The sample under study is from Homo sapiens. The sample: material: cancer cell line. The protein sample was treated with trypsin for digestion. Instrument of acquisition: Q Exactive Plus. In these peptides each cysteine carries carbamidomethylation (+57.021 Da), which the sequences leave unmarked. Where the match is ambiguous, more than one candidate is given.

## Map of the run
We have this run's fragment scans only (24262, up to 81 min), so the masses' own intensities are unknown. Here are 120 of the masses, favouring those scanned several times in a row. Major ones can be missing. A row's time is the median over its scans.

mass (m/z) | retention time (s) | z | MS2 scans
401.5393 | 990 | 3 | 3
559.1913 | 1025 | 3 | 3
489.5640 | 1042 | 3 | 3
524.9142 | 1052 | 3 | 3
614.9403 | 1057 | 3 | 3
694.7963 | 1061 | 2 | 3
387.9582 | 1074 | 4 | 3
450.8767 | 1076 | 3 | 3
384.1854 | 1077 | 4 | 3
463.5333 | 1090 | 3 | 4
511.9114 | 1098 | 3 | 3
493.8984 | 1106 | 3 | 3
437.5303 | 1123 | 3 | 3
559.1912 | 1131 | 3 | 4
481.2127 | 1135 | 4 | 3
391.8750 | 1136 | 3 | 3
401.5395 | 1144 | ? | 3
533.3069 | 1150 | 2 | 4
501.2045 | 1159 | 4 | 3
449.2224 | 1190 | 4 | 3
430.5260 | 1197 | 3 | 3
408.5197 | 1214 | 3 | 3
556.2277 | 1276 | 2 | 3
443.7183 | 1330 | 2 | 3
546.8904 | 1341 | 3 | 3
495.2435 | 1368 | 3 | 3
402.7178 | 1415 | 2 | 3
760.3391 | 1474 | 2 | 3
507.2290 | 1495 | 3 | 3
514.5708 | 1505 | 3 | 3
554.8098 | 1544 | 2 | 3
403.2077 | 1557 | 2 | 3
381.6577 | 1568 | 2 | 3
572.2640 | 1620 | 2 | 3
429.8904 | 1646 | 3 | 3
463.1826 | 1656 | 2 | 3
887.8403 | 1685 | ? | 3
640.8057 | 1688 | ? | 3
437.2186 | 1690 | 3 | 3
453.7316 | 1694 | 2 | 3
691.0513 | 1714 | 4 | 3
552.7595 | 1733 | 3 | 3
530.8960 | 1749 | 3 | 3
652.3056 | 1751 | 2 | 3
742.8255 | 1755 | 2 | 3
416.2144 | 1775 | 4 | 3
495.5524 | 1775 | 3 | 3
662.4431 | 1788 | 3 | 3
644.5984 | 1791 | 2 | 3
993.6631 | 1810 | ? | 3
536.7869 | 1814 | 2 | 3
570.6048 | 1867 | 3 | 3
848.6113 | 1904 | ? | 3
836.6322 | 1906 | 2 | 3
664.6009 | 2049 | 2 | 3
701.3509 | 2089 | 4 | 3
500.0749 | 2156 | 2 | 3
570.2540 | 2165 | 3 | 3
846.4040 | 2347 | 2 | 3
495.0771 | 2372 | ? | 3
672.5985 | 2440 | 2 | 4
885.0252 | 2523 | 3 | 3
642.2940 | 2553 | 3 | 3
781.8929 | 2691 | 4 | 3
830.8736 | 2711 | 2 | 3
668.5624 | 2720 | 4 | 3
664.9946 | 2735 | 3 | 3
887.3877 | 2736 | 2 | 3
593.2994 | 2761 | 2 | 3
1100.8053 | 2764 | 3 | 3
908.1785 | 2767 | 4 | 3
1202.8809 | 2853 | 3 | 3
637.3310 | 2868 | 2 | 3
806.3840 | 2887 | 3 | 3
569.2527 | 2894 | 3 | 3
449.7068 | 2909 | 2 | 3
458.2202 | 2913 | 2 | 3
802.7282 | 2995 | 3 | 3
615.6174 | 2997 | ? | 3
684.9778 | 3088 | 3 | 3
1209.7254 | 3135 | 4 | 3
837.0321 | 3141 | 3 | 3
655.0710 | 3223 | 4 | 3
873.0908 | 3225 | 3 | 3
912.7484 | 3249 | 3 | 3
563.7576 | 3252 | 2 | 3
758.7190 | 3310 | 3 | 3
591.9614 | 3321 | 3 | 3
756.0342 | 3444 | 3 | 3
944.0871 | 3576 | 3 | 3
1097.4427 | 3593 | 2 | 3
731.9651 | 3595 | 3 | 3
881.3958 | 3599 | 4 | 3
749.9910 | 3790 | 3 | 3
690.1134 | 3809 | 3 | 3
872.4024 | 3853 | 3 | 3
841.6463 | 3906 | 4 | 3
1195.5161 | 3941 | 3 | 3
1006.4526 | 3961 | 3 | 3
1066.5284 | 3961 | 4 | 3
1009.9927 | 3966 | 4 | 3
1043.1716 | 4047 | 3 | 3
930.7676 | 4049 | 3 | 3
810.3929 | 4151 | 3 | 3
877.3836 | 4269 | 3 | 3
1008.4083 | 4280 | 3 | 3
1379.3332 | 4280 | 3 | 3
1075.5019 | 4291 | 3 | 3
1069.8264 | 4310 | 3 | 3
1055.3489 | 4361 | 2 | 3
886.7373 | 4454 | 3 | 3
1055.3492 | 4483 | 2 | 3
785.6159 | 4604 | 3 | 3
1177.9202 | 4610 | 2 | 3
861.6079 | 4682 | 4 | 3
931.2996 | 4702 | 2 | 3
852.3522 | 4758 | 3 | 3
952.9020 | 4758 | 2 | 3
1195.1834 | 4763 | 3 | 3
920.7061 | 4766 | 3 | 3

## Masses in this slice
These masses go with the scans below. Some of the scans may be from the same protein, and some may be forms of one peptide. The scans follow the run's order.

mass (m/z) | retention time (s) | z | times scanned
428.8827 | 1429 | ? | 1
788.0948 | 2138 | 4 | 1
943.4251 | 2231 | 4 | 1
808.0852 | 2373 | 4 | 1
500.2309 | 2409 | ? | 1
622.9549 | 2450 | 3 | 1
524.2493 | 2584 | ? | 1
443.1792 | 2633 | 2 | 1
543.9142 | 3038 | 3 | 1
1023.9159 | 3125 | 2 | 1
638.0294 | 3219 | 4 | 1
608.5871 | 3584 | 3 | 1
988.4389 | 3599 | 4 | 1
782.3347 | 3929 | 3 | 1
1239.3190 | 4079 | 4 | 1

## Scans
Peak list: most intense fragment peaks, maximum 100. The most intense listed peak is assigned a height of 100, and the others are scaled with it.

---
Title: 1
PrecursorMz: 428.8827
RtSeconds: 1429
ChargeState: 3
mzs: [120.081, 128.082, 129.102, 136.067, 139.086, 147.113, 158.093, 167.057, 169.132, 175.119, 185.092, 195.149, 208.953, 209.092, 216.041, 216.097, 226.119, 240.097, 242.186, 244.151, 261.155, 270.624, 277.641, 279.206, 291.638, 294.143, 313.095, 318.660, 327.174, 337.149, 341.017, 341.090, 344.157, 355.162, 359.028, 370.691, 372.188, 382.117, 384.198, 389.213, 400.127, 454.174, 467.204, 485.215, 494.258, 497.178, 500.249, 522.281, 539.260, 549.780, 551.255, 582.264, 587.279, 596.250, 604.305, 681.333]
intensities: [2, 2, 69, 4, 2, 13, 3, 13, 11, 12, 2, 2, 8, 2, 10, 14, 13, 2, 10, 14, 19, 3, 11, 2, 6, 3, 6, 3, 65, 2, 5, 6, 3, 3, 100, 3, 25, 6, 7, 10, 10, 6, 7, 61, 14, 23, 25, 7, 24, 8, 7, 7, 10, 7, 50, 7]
Annotated peaks:
ion	m/z
y1-H2O	129.102
y1	147.113
imm(Y(ph))	216.041
b2	242.186
y2	261.155
b4²⁺	291.638
y5-NH3²⁺	294.143
internal-SQQ	344.157
y3-NH3	372.188
y3	389.213
b3-H2O	467.204
b3	485.215
y4-NH3	500.249
b4	582.264
y5-NH3	587.279
y5	604.305
b5	681.333
Shortlist:
  LKY[Phospho]PVSQQNK [99%]

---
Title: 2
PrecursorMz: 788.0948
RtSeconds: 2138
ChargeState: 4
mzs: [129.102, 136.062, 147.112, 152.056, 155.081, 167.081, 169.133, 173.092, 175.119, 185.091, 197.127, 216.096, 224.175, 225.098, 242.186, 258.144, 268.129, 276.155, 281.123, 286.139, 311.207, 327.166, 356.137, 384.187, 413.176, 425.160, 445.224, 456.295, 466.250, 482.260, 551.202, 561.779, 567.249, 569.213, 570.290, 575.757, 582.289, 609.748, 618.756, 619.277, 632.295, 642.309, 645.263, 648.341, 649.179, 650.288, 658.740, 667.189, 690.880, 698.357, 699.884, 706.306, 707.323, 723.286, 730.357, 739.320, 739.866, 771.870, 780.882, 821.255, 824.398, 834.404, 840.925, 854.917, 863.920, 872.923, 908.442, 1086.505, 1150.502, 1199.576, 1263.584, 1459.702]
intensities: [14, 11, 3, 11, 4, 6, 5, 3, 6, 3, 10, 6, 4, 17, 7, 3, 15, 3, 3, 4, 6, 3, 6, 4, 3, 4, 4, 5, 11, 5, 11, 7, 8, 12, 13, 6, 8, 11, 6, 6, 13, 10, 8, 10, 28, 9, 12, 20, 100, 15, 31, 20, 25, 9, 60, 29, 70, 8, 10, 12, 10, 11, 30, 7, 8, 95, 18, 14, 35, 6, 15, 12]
Annotated peaks:
ion	m/z
y1-H2O	129.102
y1	147.112
internal-PG	155.081
internal-SP-H2O	167.081
internal-PV-CO	169.133
internal-TA	173.092
internal-SP	185.091
internal-PV	197.127
internal-NT	216.096
b2	225.098
y2-H2O	258.144
internal-PST-H2O	268.129
y2	276.155
internal-PST	286.139
b3	356.137
internal-NTAP	384.187
internal-PGGSN	413.176
b4-H3PO4	425.160
internal-PSTPV	482.260
b6-H3PO4	569.213
y11²⁺	575.757
y17³⁺	582.289
b14-H3PO4²⁺	618.756
y12²⁺	632.295
y6-CH4SO	642.309
b6-H2O	649.179
b14-H2O²⁺	658.740
b6	667.189
y14-CH4SO²⁺	698.357
y6	706.306
b8-H3PO4	723.286
y14²⁺	730.357
y15-H2O²⁺	771.870
y15²⁺	780.882
y16²⁺	824.398
y7	834.404
y17-CH4SO²⁺	840.925
y17-H2O²⁺	863.920
y17²⁺	872.923
y18²⁺	908.442
y11-CH4SO	1086.505
y11	1150.502
y12	1263.584
y14	1459.702
Shortlist:
  SHMS[Phospho]GSPGPGGSNTAPSTPVIGGSDKPGM[Oxidation]EEK [50%]
  SHMSGS[Phospho]PGPGGSNTAPSTPVIGGSDKPGM[Oxidation]EEK [50%]

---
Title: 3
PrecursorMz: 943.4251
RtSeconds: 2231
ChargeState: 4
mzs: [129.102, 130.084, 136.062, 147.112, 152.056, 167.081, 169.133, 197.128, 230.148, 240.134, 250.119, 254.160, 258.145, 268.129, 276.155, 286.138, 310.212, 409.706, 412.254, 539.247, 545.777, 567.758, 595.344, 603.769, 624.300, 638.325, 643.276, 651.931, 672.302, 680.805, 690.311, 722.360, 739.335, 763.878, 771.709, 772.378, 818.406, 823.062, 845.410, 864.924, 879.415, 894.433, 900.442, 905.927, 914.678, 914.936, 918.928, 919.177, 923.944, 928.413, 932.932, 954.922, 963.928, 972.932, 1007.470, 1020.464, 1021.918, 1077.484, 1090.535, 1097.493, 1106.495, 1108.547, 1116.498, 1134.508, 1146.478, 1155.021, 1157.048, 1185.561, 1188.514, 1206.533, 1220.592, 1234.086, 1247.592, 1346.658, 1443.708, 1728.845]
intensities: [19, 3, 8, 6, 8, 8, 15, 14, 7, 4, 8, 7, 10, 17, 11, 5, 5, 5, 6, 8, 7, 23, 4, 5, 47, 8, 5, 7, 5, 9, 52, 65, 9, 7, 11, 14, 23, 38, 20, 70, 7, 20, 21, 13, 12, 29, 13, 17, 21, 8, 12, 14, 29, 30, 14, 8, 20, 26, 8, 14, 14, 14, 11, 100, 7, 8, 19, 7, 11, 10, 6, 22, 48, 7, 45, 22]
Annotated peaks:
ion	m/z
y1-H2O	129.102
y1-NH3	130.084
y1	147.112
internal-PV-CO	169.133
internal-PV	197.128
b2	230.148
y2-H2O	258.145
internal-PST-H2O	268.129
y2	276.155
internal-PST	286.138
internal-PVI	310.212
y7²⁺	409.706
b4-H3PO4	412.254
y10²⁺	539.247
y11²⁺	567.758
internal-PSTPVI	595.344
b11-H3PO4²⁺	603.769
y12²⁺	624.300
b5	638.325
y6-H2O	672.302
b13-H3PO4²⁺	680.805
y6	690.311
y14²⁺	722.360
y15-H2O²⁺	763.878
y24³⁺	771.709
y7	818.406
y26³⁺	823.062
y17²⁺	864.924
y18²⁺	900.442
precursor-H3PO4⁴⁺	918.928
precursor-H3PO4⁴⁺ isotope	919.177
b20-H3PO4²⁺	972.932
y9	1020.464
b20²⁺	1021.918
y10	1077.484
y11-H2O	1116.498
y11	1134.508
y24²⁺	1157.048
y25²⁺	1185.561
b11-H3PO4	1206.533
y26²⁺	1234.086
y12	1247.592
y13	1346.658
y14	1443.708
y17	1728.845
Shortlist:
  KTS[Phospho]IKSHMSGS[Phospho]PGPGGSNTAPSTPVIGGSDKPGMEEK [40%]
  KTS[Phospho]IKSHMS[Phospho]GSPGPGGSNTAPSTPVIGGSDKPGMEEK [20%]
  KTS[Phospho]IKS[Phospho]HMSGSPGPGGSNTAPSTPVIGGSDKPGMEEK [15%]
  KTSIKS[Phospho]HMSGS[Phospho]PGPGGSNTAPSTPVIGGSDKPGMEEK [10%]

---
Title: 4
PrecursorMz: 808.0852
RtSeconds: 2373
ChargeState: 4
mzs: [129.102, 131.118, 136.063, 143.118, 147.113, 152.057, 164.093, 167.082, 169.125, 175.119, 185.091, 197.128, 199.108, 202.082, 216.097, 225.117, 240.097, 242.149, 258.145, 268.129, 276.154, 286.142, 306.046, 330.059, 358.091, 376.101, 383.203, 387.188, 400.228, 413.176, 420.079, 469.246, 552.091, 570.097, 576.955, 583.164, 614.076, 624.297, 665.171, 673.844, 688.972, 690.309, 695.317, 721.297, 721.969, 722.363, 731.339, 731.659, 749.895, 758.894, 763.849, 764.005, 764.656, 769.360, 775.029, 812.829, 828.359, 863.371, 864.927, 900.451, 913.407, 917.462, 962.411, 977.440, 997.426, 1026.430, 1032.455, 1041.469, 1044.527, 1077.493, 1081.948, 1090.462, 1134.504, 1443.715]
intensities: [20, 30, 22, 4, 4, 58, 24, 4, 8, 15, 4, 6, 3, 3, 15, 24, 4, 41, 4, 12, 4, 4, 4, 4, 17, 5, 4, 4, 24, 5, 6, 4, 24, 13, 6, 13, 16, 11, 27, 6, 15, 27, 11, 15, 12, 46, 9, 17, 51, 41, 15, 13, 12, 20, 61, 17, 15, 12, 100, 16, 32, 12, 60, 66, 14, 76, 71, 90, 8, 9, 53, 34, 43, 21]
Annotated peaks:
ion	m/z
y1-H2O	129.102
y1	147.113
internal-GGS	202.082
y2-H2O	258.145
internal-PST-H2O	268.129
y2	276.154
internal-PST	286.142
y3-H2O	387.188
internal-PGGSN	413.176
y17³⁺	576.955
y12²⁺	624.297
b6-H3PO4	665.171
y13²⁺	673.844
y6	690.309
y29⁴⁺	695.317
y14²⁺	722.363
y17²⁺	864.927
y18²⁺	900.451
y10	1077.493
y11	1134.504
y14	1443.715
Shortlist:
  S[Phospho]HM[Oxidation]SGS[Phospho]PGPGGSNTAPSTPVIGGSDKPGMEEK [60%]
  S[Phospho]HM[Oxidation]S[Phospho]GSPGPGGSNTAPSTPVIGGSDKPGMEEK [15%]
  SHM[Oxidation]S[Phospho]GS[Phospho]PGPGGSNTAPSTPVIGGSDKPGMEEK [10%]

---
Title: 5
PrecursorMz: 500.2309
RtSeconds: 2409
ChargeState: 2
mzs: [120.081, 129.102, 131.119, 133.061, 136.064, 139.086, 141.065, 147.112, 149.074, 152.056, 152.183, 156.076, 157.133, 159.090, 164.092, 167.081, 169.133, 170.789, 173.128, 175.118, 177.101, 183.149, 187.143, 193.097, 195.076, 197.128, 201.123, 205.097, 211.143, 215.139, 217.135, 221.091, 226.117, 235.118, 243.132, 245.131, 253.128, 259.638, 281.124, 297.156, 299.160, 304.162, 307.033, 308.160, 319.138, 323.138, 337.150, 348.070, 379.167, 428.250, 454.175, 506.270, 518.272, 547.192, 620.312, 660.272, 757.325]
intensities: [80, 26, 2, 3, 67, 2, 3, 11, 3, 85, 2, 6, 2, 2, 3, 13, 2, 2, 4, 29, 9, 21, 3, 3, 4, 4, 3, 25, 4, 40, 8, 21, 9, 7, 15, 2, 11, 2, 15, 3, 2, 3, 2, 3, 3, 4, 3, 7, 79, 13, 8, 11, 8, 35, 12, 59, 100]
Annotated peaks:
ion	m/z
y1	175.118
a2	215.139
b2	243.132
y2	304.162
y5²⁺	379.167
internal-PLY[Phospho]	454.175
y3	547.192
y4	660.272
y5	757.325
Shortlist:
  LEPLY[Phospho]ER [99%]

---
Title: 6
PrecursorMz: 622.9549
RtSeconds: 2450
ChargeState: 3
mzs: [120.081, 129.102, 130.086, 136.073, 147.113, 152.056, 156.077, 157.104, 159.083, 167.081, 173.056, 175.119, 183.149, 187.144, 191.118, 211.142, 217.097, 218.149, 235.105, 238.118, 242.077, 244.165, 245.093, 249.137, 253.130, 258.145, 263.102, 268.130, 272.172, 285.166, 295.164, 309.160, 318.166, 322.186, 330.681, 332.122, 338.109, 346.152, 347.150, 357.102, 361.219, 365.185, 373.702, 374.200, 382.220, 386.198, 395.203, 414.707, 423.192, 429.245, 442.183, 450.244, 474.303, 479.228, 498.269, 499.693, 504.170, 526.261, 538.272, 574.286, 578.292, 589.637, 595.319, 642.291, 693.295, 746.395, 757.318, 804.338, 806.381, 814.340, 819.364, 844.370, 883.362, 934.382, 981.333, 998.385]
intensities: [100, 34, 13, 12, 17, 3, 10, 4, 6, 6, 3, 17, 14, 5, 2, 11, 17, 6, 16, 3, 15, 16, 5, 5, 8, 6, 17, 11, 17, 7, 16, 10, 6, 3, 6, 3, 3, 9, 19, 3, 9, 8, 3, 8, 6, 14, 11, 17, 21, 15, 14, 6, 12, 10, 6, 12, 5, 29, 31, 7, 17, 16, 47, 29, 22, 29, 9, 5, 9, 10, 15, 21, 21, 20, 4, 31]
Annotated peaks:
ion	m/z
y1-H2O	129.102
y1-NH3	130.086
y1	147.113
b3	285.166
b7-H3PO4²⁺	318.166
y6²⁺	347.150
b4	382.220
y4	429.245
y5-H3PO4	498.269
b6-H3PO4	538.272
y6-H3PO4	595.319
y6	693.295
b8	804.338
y7	806.381
Shortlist:
  RGAPSS[Phospho]PATGVLPS[Phospho]PQGK [80%]
  RGAPS[Phospho]SPATGVLPS[Phospho]PQGK [20%]

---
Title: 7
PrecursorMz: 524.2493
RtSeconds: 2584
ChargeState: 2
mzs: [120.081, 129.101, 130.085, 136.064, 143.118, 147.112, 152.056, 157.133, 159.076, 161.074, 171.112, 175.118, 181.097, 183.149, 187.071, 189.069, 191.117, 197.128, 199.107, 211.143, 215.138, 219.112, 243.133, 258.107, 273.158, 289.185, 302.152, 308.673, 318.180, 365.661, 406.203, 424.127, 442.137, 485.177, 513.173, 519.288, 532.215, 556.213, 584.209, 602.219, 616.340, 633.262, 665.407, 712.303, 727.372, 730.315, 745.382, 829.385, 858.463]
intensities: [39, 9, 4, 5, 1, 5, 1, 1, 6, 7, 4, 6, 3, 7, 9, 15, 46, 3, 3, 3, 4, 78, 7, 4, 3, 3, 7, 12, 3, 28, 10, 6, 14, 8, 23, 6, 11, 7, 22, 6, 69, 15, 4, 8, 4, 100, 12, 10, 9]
Annotated peaks:
ion	m/z
imm(F)	120.081
y1-H2O	129.101
y1-NH3	130.085
internal-AV-CO	143.118
y1	147.112
internal-AV	171.112
internal-PT-H2O	181.097
a2	191.117
internal-VP	197.128
internal-PT	199.107
b2	219.112
y3	289.185
b3	318.180
y6²⁺	365.661
internal-PTY[Phospho]-H2O	424.127
internal-PTY[Phospho]	442.137
internal-PTY[Phospho]A	513.173
y4	532.215
internal-PTY[Phospho]AA	584.209
y5	633.262
y6-H2O	712.303
y6	730.315
y7	829.385
Shortlist:
  FAVPTY[Phospho]AAK [99%]

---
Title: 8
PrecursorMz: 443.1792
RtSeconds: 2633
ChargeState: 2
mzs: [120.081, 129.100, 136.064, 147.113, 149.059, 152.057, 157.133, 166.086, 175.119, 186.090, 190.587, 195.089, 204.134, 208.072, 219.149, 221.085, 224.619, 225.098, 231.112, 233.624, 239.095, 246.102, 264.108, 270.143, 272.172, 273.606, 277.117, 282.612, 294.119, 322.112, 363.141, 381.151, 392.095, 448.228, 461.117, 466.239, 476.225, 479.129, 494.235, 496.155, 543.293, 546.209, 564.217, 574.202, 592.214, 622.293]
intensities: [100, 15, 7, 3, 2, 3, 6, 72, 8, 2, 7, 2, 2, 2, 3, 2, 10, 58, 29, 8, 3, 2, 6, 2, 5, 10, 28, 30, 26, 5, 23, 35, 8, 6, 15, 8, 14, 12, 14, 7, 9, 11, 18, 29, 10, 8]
Annotated peaks:
ion	m/z
imm(F)	120.081
y1	166.086
b2	225.098
y2-NH3	277.117
b3-H3PO4	294.119
b4-H3PO4	381.151
b3	392.095
b4-H2O	461.117
b4	479.129
b5-H3PO4	494.235
a5	564.217
b5-H2O	574.202
b5	592.214
b6-H3PO4	622.293
Shortlist:
  SHS[Phospho]SIQF [90%]
  S[Phospho]HSSIQF [5%]

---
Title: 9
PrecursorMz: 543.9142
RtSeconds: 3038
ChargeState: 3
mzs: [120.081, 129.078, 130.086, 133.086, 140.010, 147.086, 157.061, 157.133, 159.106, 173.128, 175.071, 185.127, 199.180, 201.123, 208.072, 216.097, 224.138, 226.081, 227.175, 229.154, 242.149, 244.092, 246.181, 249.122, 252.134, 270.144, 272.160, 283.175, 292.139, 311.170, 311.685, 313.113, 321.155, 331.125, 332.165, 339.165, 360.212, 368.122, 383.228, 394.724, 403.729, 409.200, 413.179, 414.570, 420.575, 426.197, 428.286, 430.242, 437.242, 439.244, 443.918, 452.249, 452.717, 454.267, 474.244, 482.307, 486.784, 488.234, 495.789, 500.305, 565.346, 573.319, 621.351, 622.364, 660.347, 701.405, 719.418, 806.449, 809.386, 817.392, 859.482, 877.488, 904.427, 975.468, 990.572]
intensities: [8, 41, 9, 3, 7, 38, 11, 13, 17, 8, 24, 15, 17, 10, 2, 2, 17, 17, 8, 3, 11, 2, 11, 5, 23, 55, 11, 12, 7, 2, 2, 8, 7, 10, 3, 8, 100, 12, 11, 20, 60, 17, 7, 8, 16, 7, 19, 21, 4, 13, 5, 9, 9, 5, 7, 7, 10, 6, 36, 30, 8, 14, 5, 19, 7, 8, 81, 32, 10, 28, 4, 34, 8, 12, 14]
Annotated peaks:
ion	m/z
y1-NH3	130.086
b2-H2O	157.061
internal-LA-CO	157.133
internal-SL-CO	173.128
b2	175.071
internal-LA	185.127
internal-LL-CO	199.180
internal-SL	201.123
internal-LL	227.175
y2-NH3	229.154
b3-H3PO4	244.092
y2	246.181
internal-LAS	272.160
y5-H3PO4²⁺	283.175
internal-PGH	292.139
y6-H3PO4²⁺	311.685
b4-H3PO4	331.125
y5²⁺	332.165
y7-H3PO4²⁺	360.212
internal-S[Phospho]SL	368.122
y8-H3PO4²⁺	403.729
y7²⁺	409.200
y3	413.179
y4-H3PO4	428.286
y9-H3PO4²⁺	439.244
y8²⁺	452.717
y9²⁺	488.234
y10-H3PO4²⁺	495.789
y5-H3PO4	565.346
y6-H3PO4	622.364
y7-H3PO4	719.418
y8-H3PO4	806.449
y7	817.392
y9-H3PO4	877.488
y8	904.427
y9	975.468
y10-H3PO4	990.572
Shortlist:
  SSS[Phospho]SLLASPGHIS[Phospho]VK [45%]
  SSSS[Phospho]LLASPGHIS[Phospho]VK [25%]
  S[Phospho]SSSLLASPGHIS[Phospho]VK [15%]
  SS[Phospho]SSLLASPGHIS[Phospho]VK [10%]

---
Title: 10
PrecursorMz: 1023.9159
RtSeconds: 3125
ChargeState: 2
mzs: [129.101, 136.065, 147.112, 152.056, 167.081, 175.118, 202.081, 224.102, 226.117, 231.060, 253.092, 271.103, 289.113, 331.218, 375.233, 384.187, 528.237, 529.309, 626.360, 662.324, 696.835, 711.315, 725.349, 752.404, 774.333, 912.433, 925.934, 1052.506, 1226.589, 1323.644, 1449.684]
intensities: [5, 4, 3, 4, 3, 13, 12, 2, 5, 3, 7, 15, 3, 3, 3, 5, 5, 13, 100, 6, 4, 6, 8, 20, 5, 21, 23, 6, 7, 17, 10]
Annotated peaks:
ion	m/z
y1	175.118
b2	202.081
b3-H2O	271.103
b3	289.113
y3	375.233
b4-H2O	384.187
b6-H3PO4	528.237
y5	529.309
y6	626.360
y13-H3PO4²⁺	662.324
y13²⁺	711.315
y8-H3PO4	752.404
y15-H3PO4²⁺	774.333
y9-H3PO4	912.433
y12-H3PO4	1226.589
y13-H3PO4	1323.644
Shortlist:
  NSSLGS[Phospho]PSNLCGS[Phospho]PPGSIR [98%]

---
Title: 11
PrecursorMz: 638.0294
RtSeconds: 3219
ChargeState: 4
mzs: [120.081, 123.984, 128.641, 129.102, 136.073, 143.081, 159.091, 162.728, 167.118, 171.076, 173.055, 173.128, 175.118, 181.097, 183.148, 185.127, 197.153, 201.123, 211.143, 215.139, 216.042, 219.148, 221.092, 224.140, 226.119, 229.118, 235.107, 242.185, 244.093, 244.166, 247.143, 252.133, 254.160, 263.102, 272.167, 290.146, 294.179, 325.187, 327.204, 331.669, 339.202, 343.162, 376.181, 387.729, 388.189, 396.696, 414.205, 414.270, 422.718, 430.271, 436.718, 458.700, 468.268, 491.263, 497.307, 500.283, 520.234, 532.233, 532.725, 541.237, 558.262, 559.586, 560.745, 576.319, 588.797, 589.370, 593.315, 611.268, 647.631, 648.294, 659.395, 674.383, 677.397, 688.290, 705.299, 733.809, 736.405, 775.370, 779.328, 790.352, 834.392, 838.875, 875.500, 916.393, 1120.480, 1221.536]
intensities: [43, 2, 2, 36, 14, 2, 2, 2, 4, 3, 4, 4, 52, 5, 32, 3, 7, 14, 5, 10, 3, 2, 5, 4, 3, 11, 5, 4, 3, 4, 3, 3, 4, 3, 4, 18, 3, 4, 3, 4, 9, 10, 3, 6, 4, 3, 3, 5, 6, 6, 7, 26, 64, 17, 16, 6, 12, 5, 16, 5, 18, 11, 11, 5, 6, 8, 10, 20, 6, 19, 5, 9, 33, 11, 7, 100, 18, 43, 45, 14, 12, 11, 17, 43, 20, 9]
Annotated peaks:
ion	m/z
imm(F)	120.081
y1	175.118
internal-PL-CO	183.148
internal-PL	211.143
internal-LT	215.139
b2	242.185
y2	290.146
internal-PLGG	325.187
b7-H3PO4²⁺	388.189
b4	414.270
b8-H3PO4²⁺	436.718
y7²⁺	458.700
b5-H3PO4	497.307
y4	520.234
y8²⁺	532.233
y15³⁺	559.586
y9²⁺	560.745
y10²⁺	611.268
y5	648.294
y12²⁺	705.299
y13²⁺	733.809
b7-H3PO4	775.370
y6	779.328
y14²⁺	790.352
y15²⁺	838.875
y7	916.393
y9	1120.480
y10	1221.536
Shortlist:
  KLTAT[Phospho]PT[Phospho]PLGGMTGFHMQTEDR [95%]

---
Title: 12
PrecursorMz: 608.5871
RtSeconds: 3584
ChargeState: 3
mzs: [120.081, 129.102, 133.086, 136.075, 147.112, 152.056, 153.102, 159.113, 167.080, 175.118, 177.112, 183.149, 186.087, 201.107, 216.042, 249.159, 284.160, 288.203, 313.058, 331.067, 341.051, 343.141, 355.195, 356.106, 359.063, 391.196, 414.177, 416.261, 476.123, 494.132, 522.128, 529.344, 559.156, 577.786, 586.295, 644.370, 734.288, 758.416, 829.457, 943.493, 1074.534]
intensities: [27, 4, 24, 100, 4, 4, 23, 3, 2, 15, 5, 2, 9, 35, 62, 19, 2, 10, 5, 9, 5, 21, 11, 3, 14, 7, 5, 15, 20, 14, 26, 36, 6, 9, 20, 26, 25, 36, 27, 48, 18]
Annotated peaks:
ion	m/z
imm(Y)	136.075
y1	175.118
internal-NA	186.087
a1	216.042
y2	288.203
a2	331.067
b2-H2O	341.051
internal-PMN	343.141
b2	359.063
internal-PMNA	414.177
y3	416.261
a3	494.132
b3	522.128
y4	529.344
y10-NH3²⁺	577.786
y10²⁺	586.295
y5	644.370
y6	758.416
y7	829.457
y8	943.493
y9	1074.534
Shortlist:
  Y[Phospho]DYMPMNANDLQLR [90%]
  YDY[Phospho]MPMNANDLQLR [10%]

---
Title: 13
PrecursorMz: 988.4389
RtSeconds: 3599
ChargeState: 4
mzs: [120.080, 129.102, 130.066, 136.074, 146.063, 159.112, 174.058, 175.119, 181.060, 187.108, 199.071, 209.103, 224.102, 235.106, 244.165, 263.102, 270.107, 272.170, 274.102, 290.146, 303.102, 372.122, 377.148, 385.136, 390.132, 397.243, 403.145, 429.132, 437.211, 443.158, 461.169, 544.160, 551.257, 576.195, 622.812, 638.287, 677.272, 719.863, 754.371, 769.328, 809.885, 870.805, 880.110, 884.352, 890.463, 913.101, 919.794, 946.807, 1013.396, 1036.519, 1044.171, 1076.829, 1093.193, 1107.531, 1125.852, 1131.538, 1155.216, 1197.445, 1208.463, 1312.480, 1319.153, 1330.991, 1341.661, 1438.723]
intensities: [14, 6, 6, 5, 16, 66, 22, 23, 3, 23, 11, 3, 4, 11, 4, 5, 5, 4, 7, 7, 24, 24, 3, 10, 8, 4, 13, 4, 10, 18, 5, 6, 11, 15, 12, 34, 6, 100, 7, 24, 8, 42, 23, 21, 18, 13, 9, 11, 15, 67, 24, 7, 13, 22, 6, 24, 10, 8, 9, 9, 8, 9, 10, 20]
Annotated peaks:
ion	m/z
imm(F)	120.080
imm(Y)	136.074
a1	146.063
b1	174.058
y1	175.119
internal-HA	209.103
internal-DF-CO	235.106
internal-DF	263.102
y2	272.170
internal-SAD	274.102
b2	303.102
b3-H2O	372.122
b3	390.132
internal-ESAD	403.145
b4-H2O	443.158
b4	461.169
b5	576.195
y12²⁺	622.812
y14²⁺	719.863
y15-H3PO4²⁺	754.371
y10	1036.519
y29³⁺	1076.829
y30³⁺	1125.852
b10-H2O	1197.445
y13	1341.661
y14	1438.723
Shortlist:
  [Acetyl]-MESADFYEAEPRPPMSSHLQS[Phospho]PPHAPSSAAFGFPR [80%]

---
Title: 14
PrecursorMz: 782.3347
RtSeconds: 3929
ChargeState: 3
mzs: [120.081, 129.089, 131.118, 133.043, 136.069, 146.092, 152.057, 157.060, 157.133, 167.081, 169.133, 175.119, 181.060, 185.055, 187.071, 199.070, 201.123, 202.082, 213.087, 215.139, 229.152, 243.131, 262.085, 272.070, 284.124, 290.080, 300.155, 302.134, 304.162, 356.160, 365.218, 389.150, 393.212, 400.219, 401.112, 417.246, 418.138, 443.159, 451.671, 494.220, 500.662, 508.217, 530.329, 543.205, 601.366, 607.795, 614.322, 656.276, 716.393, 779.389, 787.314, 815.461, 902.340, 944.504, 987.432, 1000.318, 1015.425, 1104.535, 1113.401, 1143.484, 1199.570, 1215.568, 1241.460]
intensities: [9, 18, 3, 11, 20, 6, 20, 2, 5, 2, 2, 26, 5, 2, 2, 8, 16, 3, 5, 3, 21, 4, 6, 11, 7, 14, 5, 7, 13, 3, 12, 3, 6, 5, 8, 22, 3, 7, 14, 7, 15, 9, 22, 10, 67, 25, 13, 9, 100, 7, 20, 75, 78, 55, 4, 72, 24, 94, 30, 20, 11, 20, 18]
Annotated peaks:
ion	m/z
imm(C(cam))	133.043
y1	175.119
b2-NH3	185.055
internal-DA	187.071
b2	202.082
internal-LE-CO	215.139
internal-LE	243.131
internal-CE-CO	262.085
internal-CE-H2O	272.070
internal-CE	290.080
internal-DAL	300.155
y2	304.162
internal-CEV	389.150
y3-NH3	400.219
y3	417.246
internal-QCE	418.138
b8-H3PO4²⁺	451.671
b8²⁺	500.662
b9-H3PO4²⁺	508.217
y4	530.329
y5	601.366
y10-H2O²⁺	607.795
b6-H3PO4	656.276
y6	716.393
b7-H3PO4	787.314
y7	815.461
b8-H3PO4	902.340
y8	944.504
b8	1000.318
b9-H3PO4	1015.425
y9	1104.535
b9	1113.401
b10-H3PO4	1143.484
y10-NH3	1215.568
b10	1241.460
Shortlist:
  SNDRNS[Phospho]MDIQCEVDALLER [90%]
  S[Phospho]NDRNSMDIQCEVDALLER [10%]

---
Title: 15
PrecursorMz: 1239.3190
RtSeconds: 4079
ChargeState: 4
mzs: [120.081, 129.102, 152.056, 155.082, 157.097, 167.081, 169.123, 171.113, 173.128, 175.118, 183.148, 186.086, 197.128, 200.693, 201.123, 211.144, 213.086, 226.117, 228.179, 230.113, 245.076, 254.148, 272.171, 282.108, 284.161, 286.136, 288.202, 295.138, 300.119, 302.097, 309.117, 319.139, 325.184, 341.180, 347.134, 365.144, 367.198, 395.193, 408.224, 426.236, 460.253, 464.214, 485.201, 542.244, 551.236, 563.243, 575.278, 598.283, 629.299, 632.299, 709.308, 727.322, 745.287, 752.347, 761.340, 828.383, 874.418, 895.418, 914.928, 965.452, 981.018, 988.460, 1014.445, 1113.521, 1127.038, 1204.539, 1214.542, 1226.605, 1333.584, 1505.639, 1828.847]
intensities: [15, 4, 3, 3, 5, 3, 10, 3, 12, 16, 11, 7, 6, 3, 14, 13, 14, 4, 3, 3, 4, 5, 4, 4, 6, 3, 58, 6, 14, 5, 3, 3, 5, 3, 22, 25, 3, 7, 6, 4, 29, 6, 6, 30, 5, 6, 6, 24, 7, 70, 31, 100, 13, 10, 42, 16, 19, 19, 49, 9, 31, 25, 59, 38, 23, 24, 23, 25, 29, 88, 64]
Annotated peaks: nothing assigned
Shortlist: no reliable match

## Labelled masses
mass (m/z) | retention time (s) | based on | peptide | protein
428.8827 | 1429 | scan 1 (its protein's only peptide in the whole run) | LKY[Phospho]PVSQQNK | BTK (rests on one peptide)
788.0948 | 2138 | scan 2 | SHMS[Phospho]GSPGPGGSNTAPSTPVIGGSDKPGM[Oxidation]EEK (site uncertain) | ESYT2
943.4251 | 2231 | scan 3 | KTS[Phospho]IKSHMSGS[Phospho]PGPGGSNTAPSTPVIGGSDKPGMEEK (only a guess) | ESYT2, if the peptide is right
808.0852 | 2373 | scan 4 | S[Phospho]HM[Oxidation]SGS[Phospho]PGPGGSNTAPSTPVIGGSDKPGMEEK (site uncertain) | ESYT2
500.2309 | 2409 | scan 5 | LEPLY[Phospho]ER | CEBPA
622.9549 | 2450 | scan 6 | RGAPSS[Phospho]PATGVLPS[Phospho]PQGK (site uncertain) | NUP188
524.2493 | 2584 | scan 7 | FAVPTY[Phospho]AAK | ADAM9
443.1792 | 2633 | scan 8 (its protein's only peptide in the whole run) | SHS[Phospho]SIQF (site uncertain) | DOP1A (rests on one peptide)
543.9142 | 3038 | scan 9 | SSS[Phospho]SLLASPGHIS[Phospho]VK (site uncertain) | ESYT2
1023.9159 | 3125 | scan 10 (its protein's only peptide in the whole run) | NSSLGS[Phospho]PSNLCGS[Phospho]PPGSIR | UNK (rests on one peptide)
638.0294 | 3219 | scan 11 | KLTAT[Phospho]PT[Phospho]PLGGMTGFHMQTEDR | SF3B1
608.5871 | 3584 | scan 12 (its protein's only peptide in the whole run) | Y[Phospho]DYMPMNANDLQLR (site uncertain) | BTK (rests on one peptide)
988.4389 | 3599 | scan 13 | [Acetyl]-MESADFYEAEPRPPMSSHLQS[Phospho]PPHAPSSAAFGFPR (uncertain) | CEBPA, if the peptide is right
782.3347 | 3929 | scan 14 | SNDRNS[Phospho]MDIQCEVDALLER (site uncertain) | KIF23
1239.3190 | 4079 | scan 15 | no label | -

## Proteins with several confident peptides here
- Scans 1 and 12: 2 peptides of Tyrosine-protein kinase BTK (BTK, Q06187). These scans cover residues 223-236 and 373-382 of its 659 residues.
- Scans 2, 4 and 9: 2 peptides of Extended synaptotagmin-2 (ESYT2, A0FGR8). These scans cover residues 688-719 and 736-750 of its 921 residues. Scan 3 may belong here too.